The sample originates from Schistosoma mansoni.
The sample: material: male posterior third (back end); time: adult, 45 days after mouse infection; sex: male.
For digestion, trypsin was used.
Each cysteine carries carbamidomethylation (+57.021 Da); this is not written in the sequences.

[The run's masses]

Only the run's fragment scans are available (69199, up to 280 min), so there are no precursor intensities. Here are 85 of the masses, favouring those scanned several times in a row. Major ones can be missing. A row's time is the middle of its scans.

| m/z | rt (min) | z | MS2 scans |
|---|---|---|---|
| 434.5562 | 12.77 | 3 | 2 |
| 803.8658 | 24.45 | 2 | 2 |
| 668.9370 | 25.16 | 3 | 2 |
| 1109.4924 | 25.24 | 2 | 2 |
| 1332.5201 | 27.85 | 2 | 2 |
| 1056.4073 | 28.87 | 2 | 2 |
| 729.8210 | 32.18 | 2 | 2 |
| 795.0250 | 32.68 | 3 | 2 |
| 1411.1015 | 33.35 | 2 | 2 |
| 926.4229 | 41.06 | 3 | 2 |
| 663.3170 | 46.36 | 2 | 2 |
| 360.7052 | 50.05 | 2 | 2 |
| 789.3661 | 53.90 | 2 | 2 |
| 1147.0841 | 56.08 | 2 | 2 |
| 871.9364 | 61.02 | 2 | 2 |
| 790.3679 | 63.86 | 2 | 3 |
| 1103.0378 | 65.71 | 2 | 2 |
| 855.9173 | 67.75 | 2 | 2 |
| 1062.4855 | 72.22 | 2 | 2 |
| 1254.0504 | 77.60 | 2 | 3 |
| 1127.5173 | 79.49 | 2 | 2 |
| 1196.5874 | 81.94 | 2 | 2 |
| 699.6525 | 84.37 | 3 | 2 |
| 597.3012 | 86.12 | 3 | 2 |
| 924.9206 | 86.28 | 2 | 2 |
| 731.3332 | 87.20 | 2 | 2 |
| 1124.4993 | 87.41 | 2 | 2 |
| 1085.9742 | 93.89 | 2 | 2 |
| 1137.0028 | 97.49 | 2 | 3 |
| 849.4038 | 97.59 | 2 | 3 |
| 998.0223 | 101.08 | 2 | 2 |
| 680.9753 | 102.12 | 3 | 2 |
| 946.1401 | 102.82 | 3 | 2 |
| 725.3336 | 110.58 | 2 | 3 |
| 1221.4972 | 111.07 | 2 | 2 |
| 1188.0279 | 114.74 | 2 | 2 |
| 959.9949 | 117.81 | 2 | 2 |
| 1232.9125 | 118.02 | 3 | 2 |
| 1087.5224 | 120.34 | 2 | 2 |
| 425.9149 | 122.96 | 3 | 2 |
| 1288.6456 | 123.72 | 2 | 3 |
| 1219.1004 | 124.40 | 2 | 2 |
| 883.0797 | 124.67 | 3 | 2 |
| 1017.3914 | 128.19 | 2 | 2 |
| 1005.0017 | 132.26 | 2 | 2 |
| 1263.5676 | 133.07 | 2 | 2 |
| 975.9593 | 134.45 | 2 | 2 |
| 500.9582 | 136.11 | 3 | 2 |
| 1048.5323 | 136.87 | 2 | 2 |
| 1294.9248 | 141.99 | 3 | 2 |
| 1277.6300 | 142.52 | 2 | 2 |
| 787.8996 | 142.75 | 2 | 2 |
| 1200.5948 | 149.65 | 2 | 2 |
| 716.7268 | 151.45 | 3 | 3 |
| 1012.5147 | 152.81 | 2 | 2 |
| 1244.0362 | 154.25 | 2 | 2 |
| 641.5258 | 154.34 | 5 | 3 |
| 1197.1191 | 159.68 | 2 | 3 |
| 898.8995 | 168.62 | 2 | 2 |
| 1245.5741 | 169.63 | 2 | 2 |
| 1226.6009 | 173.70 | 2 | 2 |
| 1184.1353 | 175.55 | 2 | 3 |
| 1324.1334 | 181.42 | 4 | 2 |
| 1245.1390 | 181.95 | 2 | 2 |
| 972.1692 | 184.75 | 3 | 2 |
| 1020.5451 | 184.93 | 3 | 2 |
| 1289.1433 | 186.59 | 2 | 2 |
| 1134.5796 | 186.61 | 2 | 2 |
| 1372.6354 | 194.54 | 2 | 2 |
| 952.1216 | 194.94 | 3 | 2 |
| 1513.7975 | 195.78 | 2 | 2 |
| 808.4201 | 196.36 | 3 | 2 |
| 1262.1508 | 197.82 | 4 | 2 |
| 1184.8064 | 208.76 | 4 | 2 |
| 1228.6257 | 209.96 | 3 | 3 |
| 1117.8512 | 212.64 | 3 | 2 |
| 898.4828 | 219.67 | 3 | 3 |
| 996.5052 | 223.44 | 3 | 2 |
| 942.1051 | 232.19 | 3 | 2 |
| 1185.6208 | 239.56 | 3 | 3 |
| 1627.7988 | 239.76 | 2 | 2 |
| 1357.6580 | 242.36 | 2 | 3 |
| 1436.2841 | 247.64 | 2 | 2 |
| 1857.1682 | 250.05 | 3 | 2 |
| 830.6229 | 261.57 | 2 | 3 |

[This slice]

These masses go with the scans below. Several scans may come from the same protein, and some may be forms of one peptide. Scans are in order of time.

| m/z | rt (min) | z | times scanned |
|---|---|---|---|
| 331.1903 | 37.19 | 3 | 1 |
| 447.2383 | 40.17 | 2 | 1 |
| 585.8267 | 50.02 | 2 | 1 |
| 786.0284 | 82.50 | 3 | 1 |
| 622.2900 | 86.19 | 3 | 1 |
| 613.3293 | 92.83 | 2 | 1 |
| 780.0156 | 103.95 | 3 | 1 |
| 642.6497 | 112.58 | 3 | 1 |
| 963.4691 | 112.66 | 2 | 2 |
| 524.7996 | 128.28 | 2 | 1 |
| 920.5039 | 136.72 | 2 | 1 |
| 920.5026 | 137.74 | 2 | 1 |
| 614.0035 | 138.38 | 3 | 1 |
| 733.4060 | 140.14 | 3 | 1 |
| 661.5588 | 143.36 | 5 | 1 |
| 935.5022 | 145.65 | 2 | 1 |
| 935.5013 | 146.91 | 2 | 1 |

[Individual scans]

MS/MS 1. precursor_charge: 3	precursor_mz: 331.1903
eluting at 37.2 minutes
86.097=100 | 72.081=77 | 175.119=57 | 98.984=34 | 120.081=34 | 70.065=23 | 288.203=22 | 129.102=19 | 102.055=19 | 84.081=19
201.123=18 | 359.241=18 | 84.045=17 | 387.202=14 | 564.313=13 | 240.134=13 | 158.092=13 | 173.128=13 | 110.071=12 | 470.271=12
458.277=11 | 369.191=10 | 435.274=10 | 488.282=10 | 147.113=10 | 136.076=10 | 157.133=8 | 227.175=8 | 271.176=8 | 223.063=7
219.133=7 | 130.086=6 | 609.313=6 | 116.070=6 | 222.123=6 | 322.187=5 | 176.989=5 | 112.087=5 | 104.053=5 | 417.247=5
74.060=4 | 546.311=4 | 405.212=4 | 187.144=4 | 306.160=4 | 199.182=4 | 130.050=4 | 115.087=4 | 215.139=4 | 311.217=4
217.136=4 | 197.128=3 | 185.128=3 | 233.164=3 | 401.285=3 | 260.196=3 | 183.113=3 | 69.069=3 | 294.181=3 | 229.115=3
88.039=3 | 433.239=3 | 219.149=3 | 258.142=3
Interpreted peaks: Imm-V 72.08 | Imm-E-H2O 84.05 | Imm-K-NH3 84.08 | Imm-L/I 86.10 | a(1) 102.06 | Imm-R-NH3 112.09 | Imm-F 120.08 | int. AL-CO 157.13 | y(1)-NH3 158.09 | y(1) 175.12 | int. AL 185.13 | b(2)-H2O 240.13 | b(2) 258.14 | y(2)-NH3 271.18 | y(2) 288.20 | y(5)(2+) 294.18 | y(3) 359.24 | b(3)-H2O 387.20 | b(3) 405.21 | y(4)-H2O 470.27 | y(4) 488.28
Peptide call: EKFVEALR (very strong)

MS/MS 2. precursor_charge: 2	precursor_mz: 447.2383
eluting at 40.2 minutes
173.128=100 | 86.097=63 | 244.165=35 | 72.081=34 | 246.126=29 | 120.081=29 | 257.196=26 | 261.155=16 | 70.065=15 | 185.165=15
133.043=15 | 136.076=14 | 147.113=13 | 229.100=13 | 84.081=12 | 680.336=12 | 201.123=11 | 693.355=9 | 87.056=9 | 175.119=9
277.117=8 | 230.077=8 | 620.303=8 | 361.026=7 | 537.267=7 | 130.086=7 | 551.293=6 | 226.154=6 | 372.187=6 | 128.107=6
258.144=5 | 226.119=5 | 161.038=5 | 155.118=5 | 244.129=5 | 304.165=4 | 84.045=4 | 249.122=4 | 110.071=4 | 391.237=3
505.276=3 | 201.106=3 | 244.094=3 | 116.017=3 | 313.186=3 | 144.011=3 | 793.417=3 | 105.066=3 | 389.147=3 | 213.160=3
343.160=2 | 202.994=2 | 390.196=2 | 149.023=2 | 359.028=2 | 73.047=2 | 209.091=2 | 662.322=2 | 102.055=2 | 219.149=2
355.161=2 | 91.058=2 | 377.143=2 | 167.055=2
Interpreted peaks: Imm-V 72.08 | Imm-E-H2O 84.05 | Imm-K-NH3 84.08 | Imm-L/I 86.10 | Imm-N 87.06 | Imm-E 102.06 | Imm-F 120.08 | y(1)-NH3 130.09 | y(1) 147.11 | a(2) 173.13 | b(2) 201.12 | int. EN 244.09 | y(2)-NH3 244.13 | int. FE-CO 249.12 | b(3) 258.14 | y(2) 261.16 | int. FE 277.12 | int. GVF 304.17 | y(3)-H2O 372.19 | y(3) 390.20 | y(4) 537.27 | y(6) 693.36
Peptide call: SIGVFENK (very strong)

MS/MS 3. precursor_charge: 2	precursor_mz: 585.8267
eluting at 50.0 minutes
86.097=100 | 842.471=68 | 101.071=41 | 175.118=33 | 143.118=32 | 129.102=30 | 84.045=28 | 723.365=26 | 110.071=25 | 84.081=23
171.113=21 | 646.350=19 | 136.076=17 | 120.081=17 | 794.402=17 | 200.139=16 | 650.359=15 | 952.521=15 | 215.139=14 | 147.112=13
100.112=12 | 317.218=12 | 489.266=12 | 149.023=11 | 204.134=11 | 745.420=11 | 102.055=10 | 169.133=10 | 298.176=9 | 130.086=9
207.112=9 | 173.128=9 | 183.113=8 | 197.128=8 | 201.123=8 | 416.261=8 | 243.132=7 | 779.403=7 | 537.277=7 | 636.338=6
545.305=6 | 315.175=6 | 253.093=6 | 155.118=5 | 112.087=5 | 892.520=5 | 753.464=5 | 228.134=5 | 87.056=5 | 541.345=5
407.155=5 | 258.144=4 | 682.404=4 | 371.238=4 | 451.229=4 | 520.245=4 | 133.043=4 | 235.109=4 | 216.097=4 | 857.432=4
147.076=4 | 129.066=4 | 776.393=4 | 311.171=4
Interpreted peaks: Imm-E-H2O 84.05 | Imm-L/I 86.10 | Imm-Q 101.07 | Imm-E 102.06 | Imm-R-NH3 112.09 | a(2) 173.13 | y(1) 175.12 | b(2)-H2O 183.11 | b(2) 201.12 | int. PVT 298.18 | b(3)-H2O 311.17 | y(3) 416.26 | y(4) 545.31 | y(5) 646.35 | y(6) 745.42 | y(7) 842.47 | y(8)-H2O 952.52
Peptide call: LSQPVTELQR (very strong)

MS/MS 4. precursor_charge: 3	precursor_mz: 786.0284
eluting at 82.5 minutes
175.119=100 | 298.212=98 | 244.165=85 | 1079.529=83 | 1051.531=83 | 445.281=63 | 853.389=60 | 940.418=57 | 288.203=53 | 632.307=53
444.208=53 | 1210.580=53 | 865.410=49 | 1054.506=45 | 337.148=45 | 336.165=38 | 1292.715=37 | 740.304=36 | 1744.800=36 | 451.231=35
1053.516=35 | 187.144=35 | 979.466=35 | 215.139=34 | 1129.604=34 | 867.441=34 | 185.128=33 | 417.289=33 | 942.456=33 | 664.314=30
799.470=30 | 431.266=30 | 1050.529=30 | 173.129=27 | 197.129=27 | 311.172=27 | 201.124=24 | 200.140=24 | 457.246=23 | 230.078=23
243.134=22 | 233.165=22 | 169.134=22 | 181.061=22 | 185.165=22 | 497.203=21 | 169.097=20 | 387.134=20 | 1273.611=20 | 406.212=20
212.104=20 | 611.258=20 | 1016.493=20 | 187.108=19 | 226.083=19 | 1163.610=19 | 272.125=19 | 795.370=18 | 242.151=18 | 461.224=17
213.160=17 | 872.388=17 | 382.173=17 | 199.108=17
Interpreted peaks: b(2)-NH3 226.08 | b(4)-NH3 382.17 | y(3) 406.21 | b(5)-NH3 497.20 | y(5) 632.31 | b(15)-H2O(2+) 853.39 | y(8) 1054.51
Peptide call: QNGVDVLEMEADERHPECVK with an M+1 precursor (weak); else QN(deam)GVDVLEMEADERHPECVK (very weak)

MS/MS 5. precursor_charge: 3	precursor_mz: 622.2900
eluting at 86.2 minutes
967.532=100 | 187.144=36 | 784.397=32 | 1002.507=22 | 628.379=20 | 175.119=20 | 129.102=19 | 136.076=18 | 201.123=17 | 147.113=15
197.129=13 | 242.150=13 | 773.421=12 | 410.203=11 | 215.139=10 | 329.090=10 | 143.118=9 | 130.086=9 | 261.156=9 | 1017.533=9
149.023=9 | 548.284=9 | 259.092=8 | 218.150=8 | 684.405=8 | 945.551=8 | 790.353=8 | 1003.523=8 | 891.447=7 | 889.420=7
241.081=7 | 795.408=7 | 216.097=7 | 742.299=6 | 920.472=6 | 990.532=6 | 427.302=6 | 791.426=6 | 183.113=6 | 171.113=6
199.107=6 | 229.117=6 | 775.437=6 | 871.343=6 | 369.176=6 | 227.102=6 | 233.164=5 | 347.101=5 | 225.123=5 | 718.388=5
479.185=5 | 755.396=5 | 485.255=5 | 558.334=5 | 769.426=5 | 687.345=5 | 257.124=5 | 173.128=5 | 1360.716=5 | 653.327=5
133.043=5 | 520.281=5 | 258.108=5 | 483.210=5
Interpreted peaks: -
Peptide call: no peptide assigned

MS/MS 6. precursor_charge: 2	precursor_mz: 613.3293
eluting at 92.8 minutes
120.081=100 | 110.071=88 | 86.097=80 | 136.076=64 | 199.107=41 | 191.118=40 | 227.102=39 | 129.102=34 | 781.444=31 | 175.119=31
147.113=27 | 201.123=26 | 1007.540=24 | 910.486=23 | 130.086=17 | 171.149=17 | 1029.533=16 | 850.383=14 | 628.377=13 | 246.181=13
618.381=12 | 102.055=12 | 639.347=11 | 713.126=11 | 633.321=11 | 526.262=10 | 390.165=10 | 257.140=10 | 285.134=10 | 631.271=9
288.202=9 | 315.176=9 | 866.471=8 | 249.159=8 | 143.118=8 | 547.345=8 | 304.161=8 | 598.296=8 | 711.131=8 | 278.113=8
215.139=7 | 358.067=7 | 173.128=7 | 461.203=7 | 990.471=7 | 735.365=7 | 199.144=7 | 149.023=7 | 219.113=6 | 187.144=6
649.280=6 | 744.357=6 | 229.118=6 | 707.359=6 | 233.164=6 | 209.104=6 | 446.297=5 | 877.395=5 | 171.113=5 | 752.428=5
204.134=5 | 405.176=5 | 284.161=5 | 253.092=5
Interpreted peaks: Imm-L/I 86.10 | Imm-E 102.06 | Imm-F 120.08 | y(1)-H2O 129.10 | y(1)-NH3 130.09 | Imm-Y 136.08 | y(1) 147.11 | int. SI-CO 173.13 | a(2) 191.12 | int. PE-CO 199.11 | int. SI 201.12 | b(2) 219.11 | int. PE 227.10 | y(2) 246.18 | int. PEY 390.17 | y(4) 446.30 | int. PEYA 461.20 | y(5) 547.35 | y(6) 618.38 | int. PEYATS 649.28 | y(7) 781.44 | y(8) 910.49 | y(9) 1007.54
Peptide call: AFPEYATSIVK (very strong)

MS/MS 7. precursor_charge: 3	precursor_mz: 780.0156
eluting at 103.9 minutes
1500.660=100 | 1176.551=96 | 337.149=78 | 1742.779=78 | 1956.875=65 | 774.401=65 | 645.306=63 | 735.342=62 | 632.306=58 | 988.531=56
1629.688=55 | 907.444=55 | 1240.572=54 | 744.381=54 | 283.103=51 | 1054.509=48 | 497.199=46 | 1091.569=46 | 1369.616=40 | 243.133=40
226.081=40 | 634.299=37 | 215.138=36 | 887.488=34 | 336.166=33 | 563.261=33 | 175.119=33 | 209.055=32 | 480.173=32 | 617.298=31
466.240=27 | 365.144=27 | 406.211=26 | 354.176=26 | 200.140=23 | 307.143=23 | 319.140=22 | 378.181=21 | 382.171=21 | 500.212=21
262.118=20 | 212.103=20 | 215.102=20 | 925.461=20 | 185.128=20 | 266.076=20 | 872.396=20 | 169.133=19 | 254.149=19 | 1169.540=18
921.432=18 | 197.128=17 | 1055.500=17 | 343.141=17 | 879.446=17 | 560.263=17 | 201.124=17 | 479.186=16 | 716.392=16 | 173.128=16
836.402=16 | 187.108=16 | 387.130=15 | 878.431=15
Interpreted peaks: int. VD-CO 187.11 | b(2)-NH3 209.06 | int. VD 215.10 | int. LE-CO 215.14 | b(2) 226.08 | int. LE 243.13 | b(3)-NH3 266.08 | b(3) 283.10 | a(4) 354.18 | b(4)-NH3 365.14 | b(4) 382.17 | int. PEC 387.13 | y(3) 406.21 | b(5)-H2O 479.19 | b(5)-NH3 480.17 | b(5) 497.20 | y(5) 632.31 | y(15)(2+) 921.43 | y(7) 925.46 | y(8) 1054.51 | y(9) 1169.54 | y(10) 1240.57 | y(11) 1369.62 | y(12) 1500.66 | y(13) 1629.69 | y(14) 1742.78 | y(16) 1956.88
Peptide call: (pyro)-QNGVDVLEMEADERHPECVK (very strong)

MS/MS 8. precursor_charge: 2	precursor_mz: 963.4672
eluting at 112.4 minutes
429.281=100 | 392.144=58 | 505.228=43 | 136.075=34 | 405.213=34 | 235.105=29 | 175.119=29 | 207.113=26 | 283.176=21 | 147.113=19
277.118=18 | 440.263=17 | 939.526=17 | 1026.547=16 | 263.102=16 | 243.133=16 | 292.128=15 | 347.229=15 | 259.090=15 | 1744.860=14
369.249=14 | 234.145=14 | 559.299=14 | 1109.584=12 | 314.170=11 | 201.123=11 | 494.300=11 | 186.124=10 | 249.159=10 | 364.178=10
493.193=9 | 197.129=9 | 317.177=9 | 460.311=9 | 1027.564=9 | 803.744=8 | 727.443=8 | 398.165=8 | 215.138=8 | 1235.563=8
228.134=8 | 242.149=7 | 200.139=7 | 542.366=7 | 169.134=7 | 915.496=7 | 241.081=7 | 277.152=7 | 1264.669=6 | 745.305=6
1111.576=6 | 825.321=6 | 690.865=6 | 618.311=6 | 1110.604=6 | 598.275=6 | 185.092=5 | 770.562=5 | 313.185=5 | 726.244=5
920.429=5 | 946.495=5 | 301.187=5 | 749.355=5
Interpreted peaks: y(1) 147.11 | a(2) 207.11 | b(2) 235.11 | int. PGK 283.18 | int. PDAN 398.17 | y(4) 429.28 | b(4) 493.19 | y(5) 542.37 | y(7) 727.44 | y(9) 939.53 | y(10) 1026.55
Peptide call: SFEEFLM(ox)SPDANIPGKK (very strong)

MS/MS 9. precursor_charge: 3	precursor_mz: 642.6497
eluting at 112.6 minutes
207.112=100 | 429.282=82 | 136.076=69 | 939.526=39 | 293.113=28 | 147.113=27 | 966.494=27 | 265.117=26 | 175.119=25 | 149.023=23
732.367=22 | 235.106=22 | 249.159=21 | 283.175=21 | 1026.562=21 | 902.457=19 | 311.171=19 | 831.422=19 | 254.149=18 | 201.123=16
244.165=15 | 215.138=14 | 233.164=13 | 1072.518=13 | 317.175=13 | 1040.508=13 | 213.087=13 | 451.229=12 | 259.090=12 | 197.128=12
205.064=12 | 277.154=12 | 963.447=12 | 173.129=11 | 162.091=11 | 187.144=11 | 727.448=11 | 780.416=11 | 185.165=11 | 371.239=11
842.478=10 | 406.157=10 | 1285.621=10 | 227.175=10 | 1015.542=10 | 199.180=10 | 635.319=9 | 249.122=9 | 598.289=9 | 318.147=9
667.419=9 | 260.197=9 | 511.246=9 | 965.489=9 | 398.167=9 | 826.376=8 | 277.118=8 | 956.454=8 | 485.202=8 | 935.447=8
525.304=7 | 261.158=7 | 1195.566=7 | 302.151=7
The same neutral mass as scan 8, in a different charge state and at about the same time. The peaks in common include that scan's b(2), y(1), y(4), y(7), y(9) and y(10).
Interpreted peaks: y(1) 147.11 | a(2) 207.11 | b(2) 235.11 | int. PGK 283.18 | int. PDAN 398.17 | y(4) 429.28 | y(12)-NH3(2+) 635.32 | y(7) 727.45 | y(8) 842.48 | y(9) 939.53 | y(10) 1026.56
Peptide call: SFEEFLM(ox)SPDANIPGKK (strong)

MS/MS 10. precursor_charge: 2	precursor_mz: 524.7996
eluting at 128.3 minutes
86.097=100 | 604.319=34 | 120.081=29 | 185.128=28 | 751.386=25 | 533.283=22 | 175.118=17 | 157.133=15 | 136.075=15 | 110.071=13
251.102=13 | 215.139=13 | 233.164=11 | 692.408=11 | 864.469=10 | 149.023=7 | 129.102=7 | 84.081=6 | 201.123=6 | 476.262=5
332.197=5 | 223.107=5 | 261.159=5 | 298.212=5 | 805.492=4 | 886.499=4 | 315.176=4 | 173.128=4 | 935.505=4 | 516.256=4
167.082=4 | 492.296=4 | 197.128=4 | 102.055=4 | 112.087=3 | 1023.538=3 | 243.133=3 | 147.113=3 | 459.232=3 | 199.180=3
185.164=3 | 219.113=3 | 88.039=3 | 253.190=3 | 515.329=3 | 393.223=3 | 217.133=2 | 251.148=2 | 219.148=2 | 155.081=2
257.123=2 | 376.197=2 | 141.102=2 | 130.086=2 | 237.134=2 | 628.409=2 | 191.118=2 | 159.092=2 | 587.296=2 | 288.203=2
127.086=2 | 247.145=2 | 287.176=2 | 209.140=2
Interpreted peaks: Imm-L/I 86.10 | Imm-R-NH3 112.09 | Imm-F 120.08 | int. GP-CO 127.09 | int. GP 155.08 | a(2) 157.13 | y(1) 175.12 | b(2) 185.13 | int. FA-CO 191.12 | int. FA 219.11 | int. LF-CO 233.16 | int. LF 261.16 | b(3) 298.21 | int. ALF 332.20 | y(7)(2+) 376.20 | y(4)-NH3 459.23 | y(4) 476.26 | y(5)-NH3 516.26 | y(5) 533.28 | y(6)-NH3 587.30 | y(6) 604.32 | y(7) 751.39 | y(8) 864.47 | y(9) 935.51
Peptide call: LALFAGPFGR (very strong)

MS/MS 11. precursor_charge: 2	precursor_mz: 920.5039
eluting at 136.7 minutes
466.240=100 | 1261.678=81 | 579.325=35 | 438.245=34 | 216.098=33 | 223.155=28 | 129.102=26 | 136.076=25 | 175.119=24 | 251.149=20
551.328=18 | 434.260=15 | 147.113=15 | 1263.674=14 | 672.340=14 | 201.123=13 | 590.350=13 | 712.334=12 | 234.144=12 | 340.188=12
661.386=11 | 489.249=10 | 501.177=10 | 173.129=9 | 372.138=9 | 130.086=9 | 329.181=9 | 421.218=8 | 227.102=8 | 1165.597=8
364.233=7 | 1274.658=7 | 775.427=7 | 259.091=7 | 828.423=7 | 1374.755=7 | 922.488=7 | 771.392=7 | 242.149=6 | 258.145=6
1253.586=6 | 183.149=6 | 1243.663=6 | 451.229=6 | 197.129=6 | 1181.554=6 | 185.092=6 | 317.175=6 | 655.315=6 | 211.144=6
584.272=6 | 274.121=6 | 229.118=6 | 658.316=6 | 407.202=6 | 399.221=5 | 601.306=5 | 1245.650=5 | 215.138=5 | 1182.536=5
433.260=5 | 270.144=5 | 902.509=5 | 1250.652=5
Interpreted peaks: y(1)-H2O 129.10 | y(1)-NH3 130.09 | y(1) 147.11 | int. SL-CO 173.13 | int. IP-CO 183.15 | int. SL 201.12 | int. IP 211.14 | b(2) 216.10 | int. IH-CO 223.16 | int. PE 227.10 | y(2) 234.14 | int. QI 242.15 | int. IH 251.15 | b(3) 329.18 | int. IPE 340.19 | int. IHI 364.23 | y(4) 434.26 | a(4) 438.25 | b(4) 466.24 | a(5) 551.33 | b(5) 579.33 | y(6) 590.35 | y(7) 661.39 | y(8) 775.43 | y(12)-H2O 1243.66 | b(11) 1250.65 | y(12) 1261.68 | y(13) 1374.76
Peptide call: SQIHIPELFNAGVSLSK (very strong)

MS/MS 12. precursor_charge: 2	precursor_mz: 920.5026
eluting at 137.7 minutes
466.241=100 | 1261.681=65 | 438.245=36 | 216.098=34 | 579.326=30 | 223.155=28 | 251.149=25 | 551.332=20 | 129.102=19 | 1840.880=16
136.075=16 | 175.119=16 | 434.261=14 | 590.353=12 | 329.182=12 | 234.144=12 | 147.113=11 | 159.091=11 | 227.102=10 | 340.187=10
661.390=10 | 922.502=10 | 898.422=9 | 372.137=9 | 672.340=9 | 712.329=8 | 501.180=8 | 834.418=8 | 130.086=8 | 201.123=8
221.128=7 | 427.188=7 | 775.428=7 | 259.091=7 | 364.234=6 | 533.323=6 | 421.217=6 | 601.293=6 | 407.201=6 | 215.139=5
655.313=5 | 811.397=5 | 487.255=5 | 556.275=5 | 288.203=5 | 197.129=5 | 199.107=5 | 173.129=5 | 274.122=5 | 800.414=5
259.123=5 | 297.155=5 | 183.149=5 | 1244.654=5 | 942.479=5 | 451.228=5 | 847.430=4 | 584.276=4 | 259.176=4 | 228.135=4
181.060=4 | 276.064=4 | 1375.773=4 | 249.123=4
The same precursor as scan 11. The peaks in common include that scan's b(5), y(1), y(2), y(4), y(6), y(7), y(8) and y(12).
Interpreted peaks: y(1)-H2O 129.10 | y(1)-NH3 130.09 | y(1) 147.11 | int. SL-CO 173.13 | int. PE-CO 199.11 | int. SL 201.12 | b(2) 216.10 | int. IH-CO 223.16 | int. PE 227.10 | int. AGV 228.14 | y(2) 234.14 | int. IH 251.15 | b(3) 329.18 | int. IPE 340.19 | int. IHI 364.23 | y(4) 434.26 | a(4) 438.25 | b(4) 466.24 | int. PELF 487.26 | y(5) 533.32 | a(5) 551.33 | b(5) 579.33 | y(6) 590.35 | y(7) 661.39 | int. PELFNA 672.34 | y(8) 775.43 | y(9) 922.50 | y(12)-NH3 1244.65 | y(12) 1261.68
Peptide call: SQIHIPELFNAGVSLSK (very strong)

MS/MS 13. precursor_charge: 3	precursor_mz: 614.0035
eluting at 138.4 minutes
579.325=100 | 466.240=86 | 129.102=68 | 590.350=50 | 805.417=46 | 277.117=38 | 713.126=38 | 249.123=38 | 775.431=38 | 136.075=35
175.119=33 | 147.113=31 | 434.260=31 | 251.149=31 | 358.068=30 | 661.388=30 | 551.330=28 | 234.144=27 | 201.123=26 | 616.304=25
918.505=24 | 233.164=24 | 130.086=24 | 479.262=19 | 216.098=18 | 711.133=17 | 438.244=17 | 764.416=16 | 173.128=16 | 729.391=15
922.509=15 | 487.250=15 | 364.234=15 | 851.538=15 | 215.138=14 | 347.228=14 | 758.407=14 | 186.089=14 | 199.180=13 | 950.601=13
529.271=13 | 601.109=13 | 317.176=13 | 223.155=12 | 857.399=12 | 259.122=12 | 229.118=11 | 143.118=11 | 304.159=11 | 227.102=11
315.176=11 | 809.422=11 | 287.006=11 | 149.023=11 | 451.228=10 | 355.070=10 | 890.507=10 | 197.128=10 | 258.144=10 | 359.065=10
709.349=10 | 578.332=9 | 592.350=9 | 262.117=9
Same neutral mass as scan 12, in a different charge state. Recurring here: that scan's b(4), b(5), y(1), y(2), y(4), y(6), y(7) and y(8).
Interpreted peaks: y(1)-H2O 129.10 | y(1)-NH3 130.09 | y(1) 147.11 | b(2) 216.10 | y(2) 234.14 | y(3) 347.23 | int. IHI 364.23 | y(4) 434.26 | a(4) 438.24 | b(4) 466.24 | a(5) 551.33 | b(5) 579.33 | y(6) 590.35 | y(7) 661.39 | y(8)-NH3 758.41 | y(8) 775.43 | b(7) 805.42 | a(8) 890.51 | b(8) 918.51
Peptide call: SQIHIPELFNAGVSLSK (very strong)

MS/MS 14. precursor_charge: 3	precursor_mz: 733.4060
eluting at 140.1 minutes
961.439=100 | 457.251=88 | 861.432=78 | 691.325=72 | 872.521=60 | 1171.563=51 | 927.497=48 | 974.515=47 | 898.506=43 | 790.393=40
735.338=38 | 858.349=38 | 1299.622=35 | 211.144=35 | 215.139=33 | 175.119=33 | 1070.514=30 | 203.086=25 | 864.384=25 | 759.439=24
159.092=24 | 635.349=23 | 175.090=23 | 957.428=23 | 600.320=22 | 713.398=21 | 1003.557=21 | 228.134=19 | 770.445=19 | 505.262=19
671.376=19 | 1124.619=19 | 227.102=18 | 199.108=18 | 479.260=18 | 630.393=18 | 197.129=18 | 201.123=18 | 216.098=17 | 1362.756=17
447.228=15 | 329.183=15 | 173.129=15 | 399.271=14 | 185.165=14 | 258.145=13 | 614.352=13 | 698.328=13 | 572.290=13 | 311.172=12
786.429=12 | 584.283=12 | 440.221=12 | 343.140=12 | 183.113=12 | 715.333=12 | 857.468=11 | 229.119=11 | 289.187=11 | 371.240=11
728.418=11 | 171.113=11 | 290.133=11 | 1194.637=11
Interpreted peaks: a(2) 173.13 | b(2)-H2O 183.11 | b(2) 201.12 | int. AVG 228.13 | b(5)(2+) 258.15 | y(3) 289.19 | y(5) 505.26 | b(6) 614.35 | b(7) 671.38 | y(7) 691.33 | b(8) 770.45 | y(8) 790.39 | y(9) 861.43 | b(10) 898.51 | y(10) 974.52
Peptide call: SLKDAVGVAGINVLAVGESEAAK (very strong)
Likely interfering peptide: VLYSHLVDYFPEYDGPQR [z=3] - y(1) 175.12 | y(4) 457.25 | b(6) 713.40 | y(6) 735.34 | y(7) 864.38 | b(8) 927.50 | y(8) 961.44

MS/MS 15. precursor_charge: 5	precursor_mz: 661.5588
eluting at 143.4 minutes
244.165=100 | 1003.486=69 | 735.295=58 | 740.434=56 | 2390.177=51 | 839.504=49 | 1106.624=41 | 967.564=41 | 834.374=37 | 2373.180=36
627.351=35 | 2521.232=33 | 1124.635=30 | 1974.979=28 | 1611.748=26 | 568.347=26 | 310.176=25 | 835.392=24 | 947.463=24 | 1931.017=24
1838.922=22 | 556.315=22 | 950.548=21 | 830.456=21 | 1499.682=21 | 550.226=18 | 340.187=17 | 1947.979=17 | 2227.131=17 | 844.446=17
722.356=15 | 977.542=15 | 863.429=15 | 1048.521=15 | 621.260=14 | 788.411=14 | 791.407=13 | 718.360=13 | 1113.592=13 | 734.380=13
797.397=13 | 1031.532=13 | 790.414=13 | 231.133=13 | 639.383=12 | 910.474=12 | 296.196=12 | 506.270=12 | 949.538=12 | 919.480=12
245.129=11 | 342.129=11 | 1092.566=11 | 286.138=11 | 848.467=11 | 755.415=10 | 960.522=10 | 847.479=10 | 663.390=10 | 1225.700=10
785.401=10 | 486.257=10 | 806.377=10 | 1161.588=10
Interpreted peaks: y(2) 244.17 | b(3)-H2O 296.20 | b(20)(3+) 755.42 | y(7) 790.41 | b(11) 1161.59 | y(16) 1931.02
Peptide call: VITLPEDHAANVLYINHHLLHLSSQMIPK (weak)

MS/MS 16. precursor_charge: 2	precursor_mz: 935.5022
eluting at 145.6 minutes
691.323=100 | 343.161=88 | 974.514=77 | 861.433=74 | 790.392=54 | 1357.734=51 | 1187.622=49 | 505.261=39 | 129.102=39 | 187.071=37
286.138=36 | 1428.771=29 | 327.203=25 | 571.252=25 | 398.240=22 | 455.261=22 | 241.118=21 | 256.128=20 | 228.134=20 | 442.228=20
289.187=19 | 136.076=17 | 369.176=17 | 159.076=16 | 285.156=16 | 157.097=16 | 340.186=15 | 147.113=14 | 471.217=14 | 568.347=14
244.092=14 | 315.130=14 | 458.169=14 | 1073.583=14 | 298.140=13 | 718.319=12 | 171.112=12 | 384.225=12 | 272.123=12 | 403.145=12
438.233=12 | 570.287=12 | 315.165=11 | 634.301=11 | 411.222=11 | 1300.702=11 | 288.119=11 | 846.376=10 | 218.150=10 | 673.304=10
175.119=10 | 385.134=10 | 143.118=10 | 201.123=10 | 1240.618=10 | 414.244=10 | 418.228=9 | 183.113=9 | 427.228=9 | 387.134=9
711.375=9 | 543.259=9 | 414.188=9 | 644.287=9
Relative to scan 14, the neutral mass is about 328.21 Da lighter. Shared peaks include that scan's y(3), y(5), y(7), y(8), y(9) and y(10). Moved by the same mass: that scan's b(6) to 286.14 (b(3) here), b(7) to 343.16 (b(4) here), b(8) to 442.23 (b(5) here), b(10) to 570.29 (b(7) here).
Interpreted peaks: y(1)-H2O 129.10 | int. AV-CO 143.12 | y(1) 147.11 | int. VG 157.10 | a(2) 159.08 | int. AV 171.11 | b(2) 187.07 | y(2)-NH3 201.12 | y(2) 218.15 | int. IN 228.13 | int. EAA 272.12 | int. GIN 285.16 | b(3) 286.14 | int. SEA 288.12 | y(3) 289.19 | a(4) 315.17 | int. INV 327.20 | b(4) 343.16 | int. GINV 384.23 | int. NVLA 398.24 | int. GESE 403.15 | y(4) 418.23 | b(5) 442.23 | y(5) 505.26 | b(7) 570.29 | y(6) 634.30 | y(7) 691.32 | y(8) 790.39 | y(9) 861.43 | y(10) 974.51 | y(11) 1073.58 | y(12) 1187.62 | y(13) 1300.70 | y(14) 1357.73 | y(15) 1428.77
Peptide call: DAVGVAGINVLAVGESEAAK (very strong)

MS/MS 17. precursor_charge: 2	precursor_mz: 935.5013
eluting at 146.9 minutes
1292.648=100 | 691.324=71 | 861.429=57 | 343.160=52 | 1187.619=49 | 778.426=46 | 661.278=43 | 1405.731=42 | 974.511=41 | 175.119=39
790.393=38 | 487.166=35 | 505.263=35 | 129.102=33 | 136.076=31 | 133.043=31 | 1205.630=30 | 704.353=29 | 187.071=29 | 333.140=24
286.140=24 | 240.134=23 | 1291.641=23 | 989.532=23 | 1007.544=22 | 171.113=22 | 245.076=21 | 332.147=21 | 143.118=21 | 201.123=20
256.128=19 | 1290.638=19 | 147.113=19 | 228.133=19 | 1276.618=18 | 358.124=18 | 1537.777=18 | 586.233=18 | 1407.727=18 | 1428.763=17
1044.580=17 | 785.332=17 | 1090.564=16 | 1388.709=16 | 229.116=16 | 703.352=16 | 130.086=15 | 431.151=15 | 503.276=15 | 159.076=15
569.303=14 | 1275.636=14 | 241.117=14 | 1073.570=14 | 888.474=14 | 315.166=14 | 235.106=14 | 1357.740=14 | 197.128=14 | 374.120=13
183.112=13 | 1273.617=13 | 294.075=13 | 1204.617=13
The same precursor as scan 16. Shared peaks include that scan's y(7), y(8), y(9), y(10), y(11), y(12), y(14) and y(15).
Interpreted peaks: y(1)-H2O 129.10 | y(1)-NH3 130.09 | y(1) 147.11 | a(2) 159.08 | b(2) 187.07 | y(2)-NH3 201.12 | int. AVG 228.13 | b(3) 286.14 | a(4) 315.17 | b(4) 343.16 | y(5) 505.26 | y(7) 691.32 | y(8) 790.39 | y(9) 861.43 | y(10) 974.51 | y(11) 1073.57 | y(12) 1187.62 | y(14) 1357.74 | y(15) 1428.76
Peptide call: DAVGVAGINVLAVGESEAAK (very strong)

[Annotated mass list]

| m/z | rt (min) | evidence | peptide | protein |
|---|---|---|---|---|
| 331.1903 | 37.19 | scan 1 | EKFVEALR | Dimethylargininase (A0A5K4F1Q9) |
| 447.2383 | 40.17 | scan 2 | SIGVFENK | Dimethylargininase (A0A5K4F1Q9) |
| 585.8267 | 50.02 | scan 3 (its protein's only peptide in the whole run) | LSQPVTELQR | Eukaryotic translation initiation factor 3 subunit J (A0A3Q0KCF8) (rests on one peptide) |
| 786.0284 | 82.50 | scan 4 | QNGVDVLEMEADERHPECVK with an M+1 precursor (only a guess) | Dimethylargininase (A0A5K4F1Q9), if the peptide is right |
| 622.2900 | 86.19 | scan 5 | not assigned | - |
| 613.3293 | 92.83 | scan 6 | AFPEYATSIVK | Dimethylargininase (A0A5K4F1Q9) |
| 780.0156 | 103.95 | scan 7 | (pyro)-QNGVDVLEMEADERHPECVK | Dimethylargininase (A0A5K4F1Q9) |
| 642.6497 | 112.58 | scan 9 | SFEEFLM(ox)SPDANIPGKK | Dimethylargininase (A0A5K4F1Q9) |
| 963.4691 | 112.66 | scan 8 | SFEEFLM(ox)SPDANIPGKK | Dimethylargininase (A0A5K4F1Q9) |
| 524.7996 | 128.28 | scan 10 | LALFAGPFGR | Dimethylargininase (A0A5K4F1Q9) |
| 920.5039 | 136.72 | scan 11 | SQIHIPELFNAGVSLSK | Dimethylargininase (A0A5K4F1Q9) |
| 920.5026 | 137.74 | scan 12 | SQIHIPELFNAGVSLSK | Dimethylargininase (A0A5K4F1Q9) |
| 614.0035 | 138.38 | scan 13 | SQIHIPELFNAGVSLSK | Dimethylargininase (A0A5K4F1Q9) |
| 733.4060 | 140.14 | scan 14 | SLKDAVGVAGINVLAVGESEAAK | Dimethylargininase (A0A5K4F1Q9) |
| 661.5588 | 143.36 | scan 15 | VITLPEDHAANVLYINHHLLHLSSQMIPK (uncertain) | Dimethylargininase (A0A5K4F1Q9), if the peptide is right |
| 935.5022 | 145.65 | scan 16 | DAVGVAGINVLAVGESEAAK | Dimethylargininase (A0A5K4F1Q9) |
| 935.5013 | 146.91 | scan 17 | DAVGVAGINVLAVGESEAAK | Dimethylargininase (A0A5K4F1Q9) |

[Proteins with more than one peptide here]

- Scans 1, 2, 6, 7, 8, 9, 10, 11, 12, 13, 14, 16 and 17: 9 peptides of Dimethylargininase (A0A5K4F1Q9). These scans cover residues 16-32, 46-73, 155-165, 172-194, 239-246 and 252-278 of its 287 residues. Scans 4 and 15 may belong here too.